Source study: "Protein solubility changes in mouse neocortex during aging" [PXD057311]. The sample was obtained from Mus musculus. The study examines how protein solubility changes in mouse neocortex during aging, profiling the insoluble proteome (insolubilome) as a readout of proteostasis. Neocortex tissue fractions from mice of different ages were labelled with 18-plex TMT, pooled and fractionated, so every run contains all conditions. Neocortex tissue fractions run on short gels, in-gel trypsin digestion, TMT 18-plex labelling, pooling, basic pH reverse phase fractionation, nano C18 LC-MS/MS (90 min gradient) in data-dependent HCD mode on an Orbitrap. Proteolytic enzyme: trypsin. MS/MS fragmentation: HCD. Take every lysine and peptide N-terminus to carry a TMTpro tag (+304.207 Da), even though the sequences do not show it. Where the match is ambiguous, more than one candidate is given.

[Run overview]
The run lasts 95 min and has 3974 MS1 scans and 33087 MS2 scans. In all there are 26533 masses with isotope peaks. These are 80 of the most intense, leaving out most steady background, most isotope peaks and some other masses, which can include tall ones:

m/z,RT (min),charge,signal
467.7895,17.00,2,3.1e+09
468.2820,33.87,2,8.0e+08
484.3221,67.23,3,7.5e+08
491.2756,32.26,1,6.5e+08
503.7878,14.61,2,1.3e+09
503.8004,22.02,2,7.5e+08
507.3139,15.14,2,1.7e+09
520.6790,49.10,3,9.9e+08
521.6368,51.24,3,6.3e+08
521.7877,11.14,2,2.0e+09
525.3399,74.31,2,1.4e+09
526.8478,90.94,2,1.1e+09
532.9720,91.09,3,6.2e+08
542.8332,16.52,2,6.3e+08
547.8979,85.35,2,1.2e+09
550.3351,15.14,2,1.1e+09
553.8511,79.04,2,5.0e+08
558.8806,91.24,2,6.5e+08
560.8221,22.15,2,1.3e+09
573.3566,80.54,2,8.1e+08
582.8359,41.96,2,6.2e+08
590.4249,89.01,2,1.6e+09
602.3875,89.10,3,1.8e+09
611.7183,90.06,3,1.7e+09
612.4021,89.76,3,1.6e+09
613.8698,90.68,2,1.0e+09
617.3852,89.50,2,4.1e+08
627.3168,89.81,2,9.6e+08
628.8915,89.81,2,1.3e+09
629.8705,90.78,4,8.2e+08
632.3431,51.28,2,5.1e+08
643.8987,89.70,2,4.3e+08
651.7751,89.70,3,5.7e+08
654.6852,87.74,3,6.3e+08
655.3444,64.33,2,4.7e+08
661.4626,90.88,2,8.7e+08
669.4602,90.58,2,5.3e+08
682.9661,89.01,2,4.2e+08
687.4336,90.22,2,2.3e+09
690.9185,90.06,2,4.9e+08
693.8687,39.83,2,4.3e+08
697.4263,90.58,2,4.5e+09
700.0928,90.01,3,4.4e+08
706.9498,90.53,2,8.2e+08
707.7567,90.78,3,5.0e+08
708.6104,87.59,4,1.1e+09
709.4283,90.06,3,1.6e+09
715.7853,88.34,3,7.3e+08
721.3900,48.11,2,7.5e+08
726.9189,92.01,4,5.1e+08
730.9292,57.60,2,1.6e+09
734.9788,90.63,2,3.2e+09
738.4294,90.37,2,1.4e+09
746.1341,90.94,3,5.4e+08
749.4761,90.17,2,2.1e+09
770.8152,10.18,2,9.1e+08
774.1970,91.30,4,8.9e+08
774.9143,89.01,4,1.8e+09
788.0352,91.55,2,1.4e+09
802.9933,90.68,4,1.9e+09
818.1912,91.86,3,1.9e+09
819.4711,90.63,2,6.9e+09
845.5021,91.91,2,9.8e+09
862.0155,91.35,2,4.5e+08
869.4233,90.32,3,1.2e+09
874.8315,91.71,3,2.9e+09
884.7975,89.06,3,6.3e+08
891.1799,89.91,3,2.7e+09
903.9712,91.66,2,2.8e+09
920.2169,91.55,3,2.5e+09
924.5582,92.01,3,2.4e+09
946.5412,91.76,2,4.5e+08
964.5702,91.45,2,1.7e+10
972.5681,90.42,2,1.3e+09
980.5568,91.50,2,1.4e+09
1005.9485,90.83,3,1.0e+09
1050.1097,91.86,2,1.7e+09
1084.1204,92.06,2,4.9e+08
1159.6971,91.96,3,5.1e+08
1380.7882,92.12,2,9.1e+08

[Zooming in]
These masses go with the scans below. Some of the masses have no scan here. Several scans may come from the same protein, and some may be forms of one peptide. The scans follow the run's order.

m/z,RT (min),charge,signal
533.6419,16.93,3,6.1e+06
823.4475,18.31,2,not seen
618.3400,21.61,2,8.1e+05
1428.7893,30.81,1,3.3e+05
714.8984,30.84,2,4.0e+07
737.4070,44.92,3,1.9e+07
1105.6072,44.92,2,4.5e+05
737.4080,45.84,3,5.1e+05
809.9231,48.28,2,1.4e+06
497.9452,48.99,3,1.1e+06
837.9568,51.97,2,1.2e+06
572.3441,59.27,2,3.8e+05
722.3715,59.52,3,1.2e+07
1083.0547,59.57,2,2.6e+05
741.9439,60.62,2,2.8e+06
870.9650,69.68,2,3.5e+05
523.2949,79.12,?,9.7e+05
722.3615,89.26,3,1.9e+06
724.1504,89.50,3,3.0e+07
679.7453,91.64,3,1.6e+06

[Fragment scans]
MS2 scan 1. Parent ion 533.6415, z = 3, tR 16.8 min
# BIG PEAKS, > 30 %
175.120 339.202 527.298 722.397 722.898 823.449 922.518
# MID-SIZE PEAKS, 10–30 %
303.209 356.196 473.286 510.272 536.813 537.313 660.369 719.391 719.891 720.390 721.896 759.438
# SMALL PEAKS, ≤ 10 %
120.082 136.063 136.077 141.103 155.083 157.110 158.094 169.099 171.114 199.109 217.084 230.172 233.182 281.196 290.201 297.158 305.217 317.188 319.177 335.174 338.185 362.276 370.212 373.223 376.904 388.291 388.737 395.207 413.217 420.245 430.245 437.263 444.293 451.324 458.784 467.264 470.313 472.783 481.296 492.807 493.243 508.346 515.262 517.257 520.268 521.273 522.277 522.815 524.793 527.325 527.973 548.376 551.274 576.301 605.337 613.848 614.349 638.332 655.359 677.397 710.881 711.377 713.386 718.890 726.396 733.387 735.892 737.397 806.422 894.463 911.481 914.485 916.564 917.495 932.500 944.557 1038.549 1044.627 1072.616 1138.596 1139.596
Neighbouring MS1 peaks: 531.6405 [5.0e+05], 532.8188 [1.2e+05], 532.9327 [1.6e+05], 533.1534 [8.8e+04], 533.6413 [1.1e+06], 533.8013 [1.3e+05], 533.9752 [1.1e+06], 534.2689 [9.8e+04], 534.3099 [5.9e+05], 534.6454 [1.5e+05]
Fragment assignments: 175.120 y1 +R | 373.223 y3 +PT | 430.245 y4 +G | 527.298 y5 +P | 655.359 y6 +Q | 726.396 y7 +A | 823.449 y8 +P | 922.518 y9 +V | 1138.596 y11 +TD | 677.397 b3 +RTD | 339.202 b3^2+ | 388.737 b4^2+ +V | 437.263 b5^2+ +P | 944.557 b6 +A | 472.783 b6^2+ | 1072.616 b7 +Q | 536.813 b7^2+ | 613.848 b9^2+ +PG | 157.110 y1-H2O | 158.094 y1-NH3 | 356.196 y3-NH3 | 413.217 y4-NH3 | 510.272 y5-NH3 | 638.332 y6-NH3 | 319.177 y6-H2O^2+ | 806.422 y8-NH3 | 660.369 b3-NH3 | 759.438 b4-NH3 | 605.337 b9-NH3^2+ | 916.564 a6 | 1044.627 a7 | 141.103 int PA-CO | 155.083 int PG | 169.099 int PA | 171.114 int PT-CO | 199.109 int PT | 217.084 int TD | 297.158 int PAQ | 305.217 tag ion | 537.313 b7^2+ isotope
Call: RTDVPAQPGPTR, 99%
Protein: Tripartite motif-containing protein 46 (Trim46, Q7TNM2)

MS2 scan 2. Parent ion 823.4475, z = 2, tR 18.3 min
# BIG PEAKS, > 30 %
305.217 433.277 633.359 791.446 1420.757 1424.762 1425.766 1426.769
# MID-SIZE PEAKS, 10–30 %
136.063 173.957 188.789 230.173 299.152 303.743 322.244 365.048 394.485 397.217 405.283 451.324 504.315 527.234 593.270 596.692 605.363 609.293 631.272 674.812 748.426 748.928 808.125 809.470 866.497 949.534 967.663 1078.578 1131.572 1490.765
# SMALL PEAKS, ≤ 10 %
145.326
Fragment assignments: 451.324 y1 +K | 809.470 y4 +TQE | 866.497 y5 +G | 433.277 b1 +Q | 504.315 b2 +A | 633.359 b3 +E | 949.534 y6-CH4SO | 1078.578 y7-CH4SO | 1131.572 b8-CH4SO | 405.283 a1 | 605.363 a3 | 791.446 prec-CH4SO^2+ | 305.217 tag ion
Call: QAEM[+15.9949]GTQEK, 99%
Protein: La-related protein 6 (Larp6, Q8BN59)

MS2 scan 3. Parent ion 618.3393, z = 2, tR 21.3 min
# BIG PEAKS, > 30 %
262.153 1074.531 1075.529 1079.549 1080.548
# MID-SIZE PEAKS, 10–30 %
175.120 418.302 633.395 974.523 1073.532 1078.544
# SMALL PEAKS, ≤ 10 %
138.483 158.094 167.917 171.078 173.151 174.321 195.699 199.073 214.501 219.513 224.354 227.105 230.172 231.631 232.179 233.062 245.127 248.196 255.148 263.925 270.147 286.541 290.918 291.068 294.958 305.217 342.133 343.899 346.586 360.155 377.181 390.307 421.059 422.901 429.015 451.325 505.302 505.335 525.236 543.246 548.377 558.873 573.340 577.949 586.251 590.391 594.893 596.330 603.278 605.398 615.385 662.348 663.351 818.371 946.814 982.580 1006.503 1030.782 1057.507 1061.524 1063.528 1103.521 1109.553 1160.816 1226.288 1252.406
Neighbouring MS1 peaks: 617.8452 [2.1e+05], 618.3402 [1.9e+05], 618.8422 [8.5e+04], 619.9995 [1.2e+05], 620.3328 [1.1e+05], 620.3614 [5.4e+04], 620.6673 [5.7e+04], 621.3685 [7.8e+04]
Fragment assignments: 175.120 y1 +R | 262.153 y2 +S | 377.181 y3 +D | 603.278 y5 +PE | 818.371 y7 +SQ | 418.302 b1 +I | 505.335 b2 +S | 633.395 b3 +Q | 974.523 b6 +PED | 158.094 y1-NH3 | 245.127 y2-NH3 | 360.155 y3-NH3 | 586.251 y5-NH3 | 615.385 b3-H2O | 390.307 a1 | 605.398 a3 | 342.133 int PED | 305.217 tag ion
Call: ISQPEDSR, 99%
Protein: SUZ RNA-binding domain-containing (Szrd1, Q6NXN1)

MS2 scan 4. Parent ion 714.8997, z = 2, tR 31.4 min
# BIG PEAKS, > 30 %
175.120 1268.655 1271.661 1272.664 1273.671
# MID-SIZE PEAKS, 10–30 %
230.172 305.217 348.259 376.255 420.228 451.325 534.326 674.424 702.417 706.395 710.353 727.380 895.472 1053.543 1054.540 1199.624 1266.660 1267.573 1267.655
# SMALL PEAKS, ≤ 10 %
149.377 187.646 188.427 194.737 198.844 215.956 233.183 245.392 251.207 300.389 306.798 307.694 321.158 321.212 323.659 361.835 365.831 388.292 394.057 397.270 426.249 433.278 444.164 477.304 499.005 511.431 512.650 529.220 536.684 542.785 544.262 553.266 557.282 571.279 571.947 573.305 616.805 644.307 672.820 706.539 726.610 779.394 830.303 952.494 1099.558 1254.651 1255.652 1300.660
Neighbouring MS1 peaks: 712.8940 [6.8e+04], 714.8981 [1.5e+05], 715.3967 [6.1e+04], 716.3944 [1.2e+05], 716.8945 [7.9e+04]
Fragment assignments: 175.120 y1 +R | 573.305 y5 | 727.380 y7 +PG | 895.472 y9 +PA | 952.494 y10 +G | 1053.543 y11 +T | 376.255 b1 +A | 477.304 b2 +T | 534.326 b3 +G | 702.417 b5 +PA | 710.353 y7-NH3 | 348.259 a1 | 674.424 a5 | 420.228 int PAPGP | 553.266 int PGPSVD | 305.217 tag ion | 1054.540 y11 isotope
Call: ATGPAPGPSVDR, 99%
Protein: Microtubule-associated protein 6 (Map6, Q7TSJ2)

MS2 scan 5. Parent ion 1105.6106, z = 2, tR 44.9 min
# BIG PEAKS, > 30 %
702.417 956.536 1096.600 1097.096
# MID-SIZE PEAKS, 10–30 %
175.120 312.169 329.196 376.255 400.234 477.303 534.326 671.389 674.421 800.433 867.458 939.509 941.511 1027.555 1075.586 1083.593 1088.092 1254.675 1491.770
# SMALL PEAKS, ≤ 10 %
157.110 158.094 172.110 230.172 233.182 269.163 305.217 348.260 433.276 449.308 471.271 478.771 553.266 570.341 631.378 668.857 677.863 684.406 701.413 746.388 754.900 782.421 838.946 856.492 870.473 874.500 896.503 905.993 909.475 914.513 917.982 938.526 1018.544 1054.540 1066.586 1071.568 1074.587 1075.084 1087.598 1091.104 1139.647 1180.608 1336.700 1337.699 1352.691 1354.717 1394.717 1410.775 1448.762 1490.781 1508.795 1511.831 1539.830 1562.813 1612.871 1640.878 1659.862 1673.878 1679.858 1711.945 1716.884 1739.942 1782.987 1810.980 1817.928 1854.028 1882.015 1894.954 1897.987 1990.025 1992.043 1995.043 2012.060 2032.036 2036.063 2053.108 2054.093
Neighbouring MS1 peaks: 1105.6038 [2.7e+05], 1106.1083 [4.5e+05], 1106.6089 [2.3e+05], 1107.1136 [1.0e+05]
Compared with scan 4, this peptide measures about 781.42 Da heavier. Recurring here: that scan's b1, b2, b3, b5 and y1. Shifted by that mass: scan 4's y5 to 1354.717 (y13 here), y7 to 1508.795 (y15 here).
Fragment assignments: 175.120 y1 +R | 329.196 y3 +PG | 400.234 y4 +A | 471.271 y5 +A | 570.341 y6 +V | 671.389 y7 +T | 800.433 y8 +E | 956.536 y9 +R | 1071.568 y10 +D | 1354.717 y13 +PSV | 677.863 y13^2+ | 1508.795 y15 +PG | 754.900 y15^2+ | 838.946 y17^2+ +PA | 867.458 y18^2+ +G | 917.982 y19^2+ +T | 376.255 b1 +A | 477.303 b2 +T | 534.326 b3 +G | 631.378 b4 +P | 702.417 b5 +A | 856.492 b7 +PG | 1139.647 b10 +PSV | 1254.675 b11 +D | 1410.775 b12 +R | 1539.830 b13 +E | 1640.878 b14 +T | 1739.942 b15 +V | 870.473 b15^2+ | 1810.980 b16 +A | 905.993 b16^2+ | 1882.015 b17 +A | 941.511 b17^2+ | 1018.544 b19^2+ +PG | 157.110 y1-H2O | 158.094 y1-NH3 | 312.169 y3-NH3 | 782.421 y8-H2O | 938.526 y9-H2O | 939.509 y9-NH3 | 1054.540 y10-NH3 | 1336.700 y13-H2O | 1337.699 y13-NH3 | 668.857 y13-H2O^2+ | 1394.717 y14-NH3 | 1490.781 y15-H2O | 1491.770 y15-NH3 | 746.388 y15-NH3^2+ | 1562.813 y16-NH3 | 1659.862 y17-NH3 | 1716.884 y18-NH3 | 1817.928 y19-NH3 | 909.475 y19-NH3^2+ | 684.406 b5-H2O | 348.260 a1 | 449.308 a2 | 674.421 a5 | 1511.831 a13 | 1612.871 a14 | 1711.945 a15 | 1782.987 a16 | 1854.028 a17 | 1096.600 prec-H2O^2+ | 1097.096 prec-NH3^2+ | 553.266 int PGPSVD | 305.217 tag ion
Call: ATGPAPGPSVDRETVAAPGR, 99%
Protein: Microtubule-associated protein 6 (Map6, Q7TSJ2)

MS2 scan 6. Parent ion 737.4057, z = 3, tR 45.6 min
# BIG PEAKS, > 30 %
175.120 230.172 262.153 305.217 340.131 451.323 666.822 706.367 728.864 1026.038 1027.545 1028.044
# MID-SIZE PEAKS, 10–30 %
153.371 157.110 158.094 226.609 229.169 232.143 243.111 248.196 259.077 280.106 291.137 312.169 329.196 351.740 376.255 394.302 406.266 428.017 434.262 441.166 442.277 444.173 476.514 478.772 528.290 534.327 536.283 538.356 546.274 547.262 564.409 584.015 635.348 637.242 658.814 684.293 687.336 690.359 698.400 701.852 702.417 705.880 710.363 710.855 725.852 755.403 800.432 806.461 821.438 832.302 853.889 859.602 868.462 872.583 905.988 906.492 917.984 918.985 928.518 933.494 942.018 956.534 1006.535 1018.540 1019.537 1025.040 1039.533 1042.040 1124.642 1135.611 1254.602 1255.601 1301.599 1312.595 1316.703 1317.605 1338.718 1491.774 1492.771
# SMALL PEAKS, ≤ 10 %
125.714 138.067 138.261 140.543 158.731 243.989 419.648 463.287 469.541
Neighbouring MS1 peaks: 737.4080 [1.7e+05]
The same neutral mass as scan 5, at another charge. The peaks in common include scan 5's b5, b16^2+, b19^2+, y1, y3, y8, y9 and y19^2+.
Fragment assignments: 175.120 y1 +R | 232.143 y2 +G | 329.196 y3 +P | 800.432 y8 | 956.534 y9 +R | 478.772 y9^2+ | 536.283 y10^2+ +D | 706.367 y14^2+ | 917.984 y19^2+ | 376.255 b1 +A | 534.327 b3 +TG | 702.417 b5 +PA | 905.988 b16^2+ | 1018.540 b19^2+ +APG | 157.110 y1-H2O | 158.094 y1-NH3 | 312.169 y3-NH3 | 1491.774 y15-NH3 | 305.217 tag ion | 906.492 b16^2+ isotope | 1492.771 y15-NH3 isotope
Call: ATGPAPGPSVDRETVAAPGR, 99%
Protein: Microtubule-associated protein 6 (Map6, Q7TSJ2)

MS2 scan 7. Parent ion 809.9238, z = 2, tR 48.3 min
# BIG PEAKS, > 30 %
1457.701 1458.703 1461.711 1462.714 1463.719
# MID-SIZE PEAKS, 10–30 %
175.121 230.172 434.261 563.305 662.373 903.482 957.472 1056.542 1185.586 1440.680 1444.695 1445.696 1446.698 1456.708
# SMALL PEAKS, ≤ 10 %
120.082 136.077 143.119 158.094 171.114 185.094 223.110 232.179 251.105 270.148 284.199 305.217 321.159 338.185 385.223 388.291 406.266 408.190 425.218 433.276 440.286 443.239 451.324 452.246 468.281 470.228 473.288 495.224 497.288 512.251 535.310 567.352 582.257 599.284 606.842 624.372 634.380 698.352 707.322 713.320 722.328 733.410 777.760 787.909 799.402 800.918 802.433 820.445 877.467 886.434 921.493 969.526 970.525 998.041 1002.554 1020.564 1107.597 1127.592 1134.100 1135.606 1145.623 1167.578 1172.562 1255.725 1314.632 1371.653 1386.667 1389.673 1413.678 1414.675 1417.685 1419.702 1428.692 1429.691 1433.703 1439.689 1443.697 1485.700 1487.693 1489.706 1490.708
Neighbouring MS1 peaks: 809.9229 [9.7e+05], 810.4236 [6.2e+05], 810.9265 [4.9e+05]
Fragment assignments: 175.121 y1 +R | 338.185 y2 +Y | 425.218 y3 +S | 512.251 y4 +S | 599.284 y5 +S | 698.352 y6 +V | 799.402 y7 +T | 886.434 y8 +S | 957.472 y9 +A | 1056.542 y10 +V | 1185.586 y11 +E | 434.261 b1 +E | 563.305 b2 +E | 662.373 b3 +V | 733.410 b4 +A | 820.445 b5 +S | 921.493 b6 +T | 1020.564 b7 +V | 1107.597 b8 +S | 158.094 y1-NH3 | 321.159 y2-NH3 | 408.190 y3-NH3 | 495.224 y4-NH3 | 582.257 y5-NH3 | 1167.578 y11-H2O | 802.433 b5-H2O | 903.482 b6-H2O | 1002.554 b7-H2O | 406.266 a1 | 535.310 a2 | 634.380 a3 | 800.918 prec-H2O^2+ | 136.077 immonium Y | 305.217 tag ion
Call: EEVASTVSSSYR, 99%
Protein: Microtubule-associated protein 6 (Map6, Q7TSJ2)

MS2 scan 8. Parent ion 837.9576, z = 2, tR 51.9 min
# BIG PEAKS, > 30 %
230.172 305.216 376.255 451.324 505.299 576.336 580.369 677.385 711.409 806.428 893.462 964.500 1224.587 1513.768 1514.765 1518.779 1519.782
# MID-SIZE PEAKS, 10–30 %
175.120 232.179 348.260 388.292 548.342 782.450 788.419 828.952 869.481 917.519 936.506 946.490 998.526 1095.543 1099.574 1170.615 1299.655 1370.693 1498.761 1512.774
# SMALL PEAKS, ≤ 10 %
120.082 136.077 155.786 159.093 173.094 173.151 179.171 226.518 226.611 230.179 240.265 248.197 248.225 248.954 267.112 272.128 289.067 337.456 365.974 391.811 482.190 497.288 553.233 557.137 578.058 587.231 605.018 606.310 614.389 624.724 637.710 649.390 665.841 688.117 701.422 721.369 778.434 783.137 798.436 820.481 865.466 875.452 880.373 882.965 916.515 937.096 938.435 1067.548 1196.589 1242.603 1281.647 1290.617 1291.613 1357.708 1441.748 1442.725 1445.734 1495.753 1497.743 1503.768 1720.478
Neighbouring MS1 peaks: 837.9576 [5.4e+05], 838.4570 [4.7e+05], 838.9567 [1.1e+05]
Fragment assignments: 451.324 y1 +K | 580.369 y2 +E | 711.409 y3 +M | 782.450 y4 +A | 869.481 y5 +S | 998.526 y6 +E | 1099.574 y7 +T | 1170.615 y8 +A | 1299.655 y9 +E | 376.255 b1 +A | 505.299 b2 +E | 576.336 b3 +A | 677.385 b4 +T | 806.428 b5 +E | 893.462 b6 +S | 964.500 b7 +A | 1095.543 b8 +M | 1224.587 b9 +E | 1281.647 y9-H2O | 788.419 b5-H2O | 875.452 b6-H2O | 946.490 b7-H2O | 348.260 a1 | 548.342 a3 | 649.390 a4 | 778.434 a5 | 865.466 a6 | 936.506 a7 | 1067.548 a8 | 1196.589 a9 | 828.952 prec-H2O^2+ | 173.094 int AT | 305.216 tag ion
Call: AEATESAMEK, 99%
Protein: Heterogeneous nuclear ribonucleoproteins A2/B1 (Hnrnpa2b1, A0ABA7IW04)

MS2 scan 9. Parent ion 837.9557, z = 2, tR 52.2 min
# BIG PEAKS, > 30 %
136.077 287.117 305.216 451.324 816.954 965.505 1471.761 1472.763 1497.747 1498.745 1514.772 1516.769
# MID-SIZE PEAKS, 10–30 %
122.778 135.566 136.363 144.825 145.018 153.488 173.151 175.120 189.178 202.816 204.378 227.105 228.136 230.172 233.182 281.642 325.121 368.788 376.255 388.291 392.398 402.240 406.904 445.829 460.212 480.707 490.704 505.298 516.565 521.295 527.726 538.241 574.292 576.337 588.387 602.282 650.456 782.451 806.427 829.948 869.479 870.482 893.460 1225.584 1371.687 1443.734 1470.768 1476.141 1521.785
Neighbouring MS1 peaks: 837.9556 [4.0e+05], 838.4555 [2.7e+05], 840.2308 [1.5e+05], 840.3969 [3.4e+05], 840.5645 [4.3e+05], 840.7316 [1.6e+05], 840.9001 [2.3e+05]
Same precursor as scan 8 and at about the same time. Shared peaks include that scan's b1, b2, b3, b5, b6, y1, y4 and y5.
Fragment assignments: 451.324 y1 +K | 782.451 y4 +AME | 869.479 y5 +S | 376.255 b1 +A | 505.298 b2 +E | 576.337 b3 +A | 806.427 b5 +TE | 893.460 b6 +S | 305.216 tag ion
Call: AEATESAMEK, 99%
Protein: Heterogeneous nuclear ribonucleoproteins A2/B1 (Hnrnpa2b1, A0ABA7IW04)

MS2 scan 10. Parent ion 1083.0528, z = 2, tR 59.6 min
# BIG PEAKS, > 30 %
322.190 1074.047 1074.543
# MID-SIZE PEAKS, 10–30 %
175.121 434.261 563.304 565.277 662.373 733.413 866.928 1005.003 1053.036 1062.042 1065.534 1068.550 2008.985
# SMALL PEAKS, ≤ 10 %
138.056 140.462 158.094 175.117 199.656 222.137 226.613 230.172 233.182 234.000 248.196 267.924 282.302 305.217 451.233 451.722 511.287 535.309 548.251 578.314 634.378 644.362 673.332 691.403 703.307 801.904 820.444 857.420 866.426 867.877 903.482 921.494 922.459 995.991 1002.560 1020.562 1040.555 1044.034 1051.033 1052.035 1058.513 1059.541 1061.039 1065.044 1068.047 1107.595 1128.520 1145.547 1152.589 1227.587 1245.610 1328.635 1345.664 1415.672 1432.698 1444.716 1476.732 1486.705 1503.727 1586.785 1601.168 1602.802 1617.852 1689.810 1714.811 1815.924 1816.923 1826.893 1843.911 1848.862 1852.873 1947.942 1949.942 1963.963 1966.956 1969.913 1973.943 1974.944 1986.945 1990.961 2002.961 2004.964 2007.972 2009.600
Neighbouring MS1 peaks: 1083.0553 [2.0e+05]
Relative to scan 7, the neutral mass is about 546.26 Da heavier. The peaks in common include scan 7's b2, b3, b4, b5, b6, b7, b8 and y1. Shifted by that mass: scan 7's y4 to 1058.513 (y8 here), y5 to 1145.547 (y9 here), y7 to 1345.664 (y11 here), y8 to 1432.698 (y12 here), y9 to 1503.727 (y13 here).
Fragment assignments: 175.121 y1 +R | 322.190 y2 +F | 451.233 y3 +E | 565.277 y4 +N | 1058.513 y8 | 1145.547 y9 +S | 1345.664 y11 +TV | 673.332 y11^2+ | 1432.698 y12 +S | 1503.727 y13 +A | 1602.802 y14 +V | 801.904 y14^2+ | 866.426 y15^2+ +E | 434.261 b1 +E | 563.304 b2 +E | 662.373 b3 +V | 733.413 b4 +A | 820.444 b5 +S | 921.494 b6 +T | 1020.562 b7 +V | 1107.595 b8 +S | 1444.716 b11 +SSY | 1843.911 b14 +RNE | 922.459 b14^2+ | 995.991 b15^2+ +F | 158.094 y1-NH3 | 548.251 y4-NH3 | 1128.520 y9-NH3 | 1227.587 y10-NH3 | 1328.635 y11-NH3 | 1415.672 y12-NH3 | 1486.705 y13-NH3 | 1714.811 y15-NH3 | 857.420 y15-H2O^2+ | 644.362 b3-H2O | 903.482 b6-H2O | 1002.560 b7-H2O | 1826.893 b14-NH3 | 1973.943 b15-NH3 | 535.309 a2 | 634.378 a3 | 1815.924 a14 | 1074.047 prec-H2O^2+ | 1074.543 prec-NH3^2+ | 305.217 tag ion | 1816.923 a14 isotope
Call: EEVASTVSSSYRNEFR, 99%
Protein: Microtubule-associated protein 6 (Map6, Q7TSJ2)

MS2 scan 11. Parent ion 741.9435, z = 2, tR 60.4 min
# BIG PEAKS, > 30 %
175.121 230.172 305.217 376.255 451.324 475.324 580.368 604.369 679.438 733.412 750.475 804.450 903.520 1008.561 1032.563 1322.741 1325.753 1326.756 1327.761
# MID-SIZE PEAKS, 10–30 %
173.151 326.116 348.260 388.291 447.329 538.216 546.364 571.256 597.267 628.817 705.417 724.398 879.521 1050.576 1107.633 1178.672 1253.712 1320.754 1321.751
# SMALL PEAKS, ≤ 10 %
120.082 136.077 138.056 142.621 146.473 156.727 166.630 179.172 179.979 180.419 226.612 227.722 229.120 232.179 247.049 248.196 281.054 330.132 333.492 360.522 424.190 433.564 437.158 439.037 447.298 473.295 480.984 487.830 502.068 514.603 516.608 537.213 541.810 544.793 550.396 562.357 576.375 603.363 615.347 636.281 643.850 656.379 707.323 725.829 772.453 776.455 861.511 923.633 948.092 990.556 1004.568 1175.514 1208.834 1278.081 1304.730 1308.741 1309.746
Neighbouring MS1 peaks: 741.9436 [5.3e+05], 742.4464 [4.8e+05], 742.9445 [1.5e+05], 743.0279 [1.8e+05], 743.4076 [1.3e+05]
Fragment assignments: 451.324 y1 +K | 580.368 y2 +E | 679.438 y3 +V | 750.475 y4 +A | 879.521 y5 +E | 1008.561 y6 +E | 1107.633 y7 +V | 376.255 b1 +A | 475.324 b2 +V | 604.369 b3 +E | 733.412 b4 +E | 804.450 b5 +A | 903.520 b6 +V | 1032.563 b7 +E | 562.357 y2-H2O | 861.511 y5-H2O | 990.556 y6-H2O | 348.260 a1 | 447.329 a2 | 576.375 a3 | 705.417 a4 | 776.455 a5 | 1004.568 a7 | 229.120 int VE | 330.132 int EEA | 305.217 tag ion
Call: AVEEAVEK, 99%
Protein: Conserved oligomeric Golgi complex subunit 8 (Cog8, Q9JJA2)

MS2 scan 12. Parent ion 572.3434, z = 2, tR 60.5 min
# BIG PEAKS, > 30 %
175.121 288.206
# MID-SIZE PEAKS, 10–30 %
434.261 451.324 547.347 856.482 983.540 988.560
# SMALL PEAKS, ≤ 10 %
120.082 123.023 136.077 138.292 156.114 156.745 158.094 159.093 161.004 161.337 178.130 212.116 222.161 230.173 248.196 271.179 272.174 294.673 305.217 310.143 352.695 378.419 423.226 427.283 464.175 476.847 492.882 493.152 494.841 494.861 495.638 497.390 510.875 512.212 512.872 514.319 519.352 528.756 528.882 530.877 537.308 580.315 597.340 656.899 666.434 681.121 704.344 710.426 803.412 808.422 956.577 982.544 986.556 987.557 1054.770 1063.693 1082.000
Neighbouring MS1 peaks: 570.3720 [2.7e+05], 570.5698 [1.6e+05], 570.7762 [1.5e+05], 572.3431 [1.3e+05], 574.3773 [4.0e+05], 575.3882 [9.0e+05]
Fragment assignments: 175.121 y1 +R | 288.206 y2 +I | 597.340 y5 +PPD | 710.426 y6 +L | 434.261 b1 +E | 547.347 b2 +L | 856.482 b5 +PPD | 158.094 y1-NH3 | 271.179 y2-NH3 | 580.315 y5-NH3 | 519.352 a2 | 310.143 int PPD | 423.226 int LPPD | 305.217 tag ion
Call: ELPPDIR, 80%; or other, 20%
Protein: La-related protein 6 (Larp6, Q8BN59), if the peptide is right

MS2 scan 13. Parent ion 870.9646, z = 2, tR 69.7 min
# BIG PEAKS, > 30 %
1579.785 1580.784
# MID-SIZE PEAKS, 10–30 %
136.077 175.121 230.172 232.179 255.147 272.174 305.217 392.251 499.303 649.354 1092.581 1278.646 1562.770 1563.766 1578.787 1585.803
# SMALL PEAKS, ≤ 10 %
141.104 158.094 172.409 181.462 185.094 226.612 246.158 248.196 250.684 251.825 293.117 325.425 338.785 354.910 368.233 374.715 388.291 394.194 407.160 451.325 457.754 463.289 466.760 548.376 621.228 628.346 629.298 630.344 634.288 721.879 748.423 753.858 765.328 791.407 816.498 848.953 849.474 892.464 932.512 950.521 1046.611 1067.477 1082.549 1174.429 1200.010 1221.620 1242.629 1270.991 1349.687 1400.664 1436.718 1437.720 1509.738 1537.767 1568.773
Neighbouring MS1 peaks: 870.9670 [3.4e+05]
Fragment assignments: 175.121 y1 +R | 272.174 y2 +P | 499.303 y4 +NL | 628.346 y5 +E | 791.407 y6 +Y | 892.464 y7 +T | 1092.581 y9 +VT | 1221.620 y10 +E | 1278.646 y11 +G | 1349.687 y12 +A | 392.251 b1 +S | 463.289 b2 +A | 649.354 b4 +GE | 748.423 b5 +V | 849.474 b6 +T | 950.521 b7 +T | 1242.629 b9 +YE | 158.094 y1-NH3 | 255.147 y2-NH3 | 368.233 y3-NH3 | 932.512 b7-H2O | 407.160 int YEN | 136.077 immonium Y | 305.217 tag ion
Call: SAGEVTTYENLPR, 99%
Protein: RIKEN cDNA 4933427D14 gene (4933427D14Rik, A0A0N4SUT6)

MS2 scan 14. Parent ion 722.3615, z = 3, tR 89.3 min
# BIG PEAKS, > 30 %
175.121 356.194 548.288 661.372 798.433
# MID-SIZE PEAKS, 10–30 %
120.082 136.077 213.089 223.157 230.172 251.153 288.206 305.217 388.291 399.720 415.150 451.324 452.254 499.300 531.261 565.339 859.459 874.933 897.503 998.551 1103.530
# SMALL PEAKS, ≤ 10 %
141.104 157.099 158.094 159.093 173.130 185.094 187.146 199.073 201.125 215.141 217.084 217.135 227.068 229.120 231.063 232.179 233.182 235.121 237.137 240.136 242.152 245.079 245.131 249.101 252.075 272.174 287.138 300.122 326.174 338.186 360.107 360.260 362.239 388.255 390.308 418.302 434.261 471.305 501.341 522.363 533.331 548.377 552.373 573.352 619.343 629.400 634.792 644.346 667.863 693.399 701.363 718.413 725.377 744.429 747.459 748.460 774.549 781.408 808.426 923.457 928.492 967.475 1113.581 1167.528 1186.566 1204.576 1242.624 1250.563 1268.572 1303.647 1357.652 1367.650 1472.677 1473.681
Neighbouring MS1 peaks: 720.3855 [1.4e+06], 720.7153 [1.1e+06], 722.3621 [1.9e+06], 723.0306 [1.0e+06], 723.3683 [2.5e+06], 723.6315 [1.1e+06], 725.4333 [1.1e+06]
Fragment assignments: 175.121 y1 +R | 548.288 y4 +PFE | 661.372 y5 +L | 798.433 y6 +H | 399.720 y6^2+ | 897.503 y7 +V | 998.551 y8 +T | 1113.581 y9 +D | 1242.624 y10 +E | 1357.652 y11 +D | 1472.677 y12 +D | 452.254 b1 +M[+15.9949] | 565.339 b2 +L | 693.399 b3 +Q | 808.426 b4 +D | 923.457 b5 +D | 1167.528 b7 +ED | 1268.572 b8 +T | 1367.650 b9 +V | 158.094 y1-NH3 | 287.138 y2-NH3 | 531.261 y4-NH3 | 644.346 y5-NH3 | 781.408 y6-NH3 | 501.341 b2-CH4SO | 629.400 b3-CH4SO | 744.429 b4-CH4SO | 859.459 b5-CH4SO | 1103.530 b7-CH4SO | 1204.576 b8-CH4SO | 1250.563 b8-H2O | 1303.647 b9-CH4SO | 173.130 int TV-CO | 199.073 int DT-H2O | 201.125 int TV | 217.084 int DT | 217.135 int PF-CO | 223.157 int HL-CO | 227.068 int DE-H2O | 231.063 int DD | 237.137 int VH | 242.152 int LQ | 245.079 int DE | 245.131 int PF | 251.153 int HL | 338.186 int TVH | 360.107 int DDE | 120.082 immonium F | 305.217 tag ion | 1473.681 y12 isotope
Call: M[+15.9949]LQDDEDTVHLPFER, 99%
Protein: Sodium bicarbonate cotransporter 3 (Slc4a7, Q8BTY2)

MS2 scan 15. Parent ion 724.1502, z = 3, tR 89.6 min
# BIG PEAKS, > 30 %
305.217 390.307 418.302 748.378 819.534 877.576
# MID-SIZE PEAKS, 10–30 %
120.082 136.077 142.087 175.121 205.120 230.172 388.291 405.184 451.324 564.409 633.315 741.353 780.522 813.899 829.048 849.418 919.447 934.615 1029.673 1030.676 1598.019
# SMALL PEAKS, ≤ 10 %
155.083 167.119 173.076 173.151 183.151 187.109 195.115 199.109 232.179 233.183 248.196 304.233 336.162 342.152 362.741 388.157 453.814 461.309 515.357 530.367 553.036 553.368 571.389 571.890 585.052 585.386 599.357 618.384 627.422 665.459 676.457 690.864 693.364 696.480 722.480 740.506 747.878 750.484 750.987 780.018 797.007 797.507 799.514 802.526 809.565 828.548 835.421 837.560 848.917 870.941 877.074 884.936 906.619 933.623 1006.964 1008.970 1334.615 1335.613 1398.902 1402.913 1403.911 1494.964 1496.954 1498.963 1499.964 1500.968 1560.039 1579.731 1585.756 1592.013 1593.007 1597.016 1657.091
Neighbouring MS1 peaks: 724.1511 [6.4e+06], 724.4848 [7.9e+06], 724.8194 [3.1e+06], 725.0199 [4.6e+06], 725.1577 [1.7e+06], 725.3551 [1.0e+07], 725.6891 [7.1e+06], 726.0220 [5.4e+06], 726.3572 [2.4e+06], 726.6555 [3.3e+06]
Fragment assignments: 451.324 y1 +K | 564.409 y2 +L | 665.459 y3 +T | 722.480 y4 +G | 819.534 y5 +P | 1029.673 y7 +PL | 780.018 y9^2+ +PK | 828.548 y10^2+ +P | 877.074 y11^2+ +P | 585.052 y11^3+ | 418.302 b1 +L | 515.357 b2 +P | 571.389 b5^2+ +PPK | 676.457 b7^2+ +PL | 390.307 a1 | 627.422 int PPK | 740.506 int PKPL | 837.560 int PPKPL | 934.615 int PPPKPL | 305.217 tag ion | 571.890 b5^2+ isotope | 1030.676 y7 isotope
Call: LPPPKPLPGTLK, 99%
Protein: Disintegrin and metalloproteinase domain-containing protein 10 (Adam10, O35598)

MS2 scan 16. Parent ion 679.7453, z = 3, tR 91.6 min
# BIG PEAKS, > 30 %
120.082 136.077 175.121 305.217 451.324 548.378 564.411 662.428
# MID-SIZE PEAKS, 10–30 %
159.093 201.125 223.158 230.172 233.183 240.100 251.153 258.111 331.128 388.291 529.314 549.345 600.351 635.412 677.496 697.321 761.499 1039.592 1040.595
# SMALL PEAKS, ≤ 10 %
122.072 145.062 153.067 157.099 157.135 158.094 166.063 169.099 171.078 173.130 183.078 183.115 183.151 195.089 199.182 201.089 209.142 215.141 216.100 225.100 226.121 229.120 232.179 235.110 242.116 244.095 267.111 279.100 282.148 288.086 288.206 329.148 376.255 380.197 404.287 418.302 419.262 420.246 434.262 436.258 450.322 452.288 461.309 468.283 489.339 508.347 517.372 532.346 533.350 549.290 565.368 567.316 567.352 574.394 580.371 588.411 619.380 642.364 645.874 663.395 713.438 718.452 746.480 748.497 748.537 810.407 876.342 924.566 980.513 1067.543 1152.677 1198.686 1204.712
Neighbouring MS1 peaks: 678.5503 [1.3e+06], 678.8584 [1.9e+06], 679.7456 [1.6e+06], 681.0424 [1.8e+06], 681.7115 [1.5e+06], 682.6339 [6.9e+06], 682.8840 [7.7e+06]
Fragment assignments: 451.324 y1 +K | 548.378 y2 +P | 635.412 y3 +S | 748.497 y4 +L | 436.258 b1 +M | 549.345 b2 +L | 662.428 b3 +L | 761.499 b4 +V | 924.566 b5 +Y | 1039.592 b6 +D | 1152.677 b7 +L | 136.077 immonium Y | 305.217 tag ion | 1040.595 b6 isotope
Call: MLLVYDLHLSPK, 99%
Protein: La-related protein 6 (Larp6, Q8BN59)

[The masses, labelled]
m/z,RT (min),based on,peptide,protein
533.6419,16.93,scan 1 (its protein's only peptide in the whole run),RTDVPAQPGPTR,Trim46 (rests on one peptide)
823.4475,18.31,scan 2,QAEM[+15.9949]GTQEK,Larp6
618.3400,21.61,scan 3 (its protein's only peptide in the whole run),ISQPEDSR,Szrd1 (rests on one peptide)
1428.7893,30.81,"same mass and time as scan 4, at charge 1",ATGPAPGPSVDR,Map6
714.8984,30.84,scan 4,ATGPAPGPSVDR,Map6
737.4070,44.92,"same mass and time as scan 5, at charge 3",ATGPAPGPSVDRETVAAPGR,Map6
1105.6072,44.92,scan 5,ATGPAPGPSVDRETVAAPGR,Map6
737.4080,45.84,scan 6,ATGPAPGPSVDRETVAAPGR,Map6
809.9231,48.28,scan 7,EEVASTVSSSYR,Map6
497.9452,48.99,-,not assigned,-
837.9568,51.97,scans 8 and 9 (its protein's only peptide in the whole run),AEATESAMEK,Hnrnpa2b1 (rests on one peptide)
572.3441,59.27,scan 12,ELPPDIR (uncertain),"Larp6, if the peptide is right"
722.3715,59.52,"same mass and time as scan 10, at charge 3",EEVASTVSSSYRNEFR,Map6
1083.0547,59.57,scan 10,EEVASTVSSSYRNEFR,Map6
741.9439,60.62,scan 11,AVEEAVEK,Cog8
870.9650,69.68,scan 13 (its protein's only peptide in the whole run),SAGEVTTYENLPR,RIKEN cDNA 4933427D14 gene (A0A0N4SUT6) (rests on one peptide)
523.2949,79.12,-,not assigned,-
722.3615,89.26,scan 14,M[+15.9949]LQDDEDTVHLPFER,Slc4a7
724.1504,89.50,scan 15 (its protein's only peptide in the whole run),LPPPKPLPGTLK,Adam10 (rests on one peptide)
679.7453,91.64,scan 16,MLLVYDLHLSPK,Larp6

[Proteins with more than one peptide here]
- Scans 2 and 16: 2 peptides of La-related protein 6 (Larp6, Q8BN59). These scans cover residues 185-196 and 438-446 of its 492 residues. Scan 12 may belong here too.
- Scans 4, 5, 6, 7 and 10: 4 peptides of Microtubule-associated protein 6 (Map6, Q7TSJ2). These scans cover residues 78-97 and 420-435 of its 906 residues.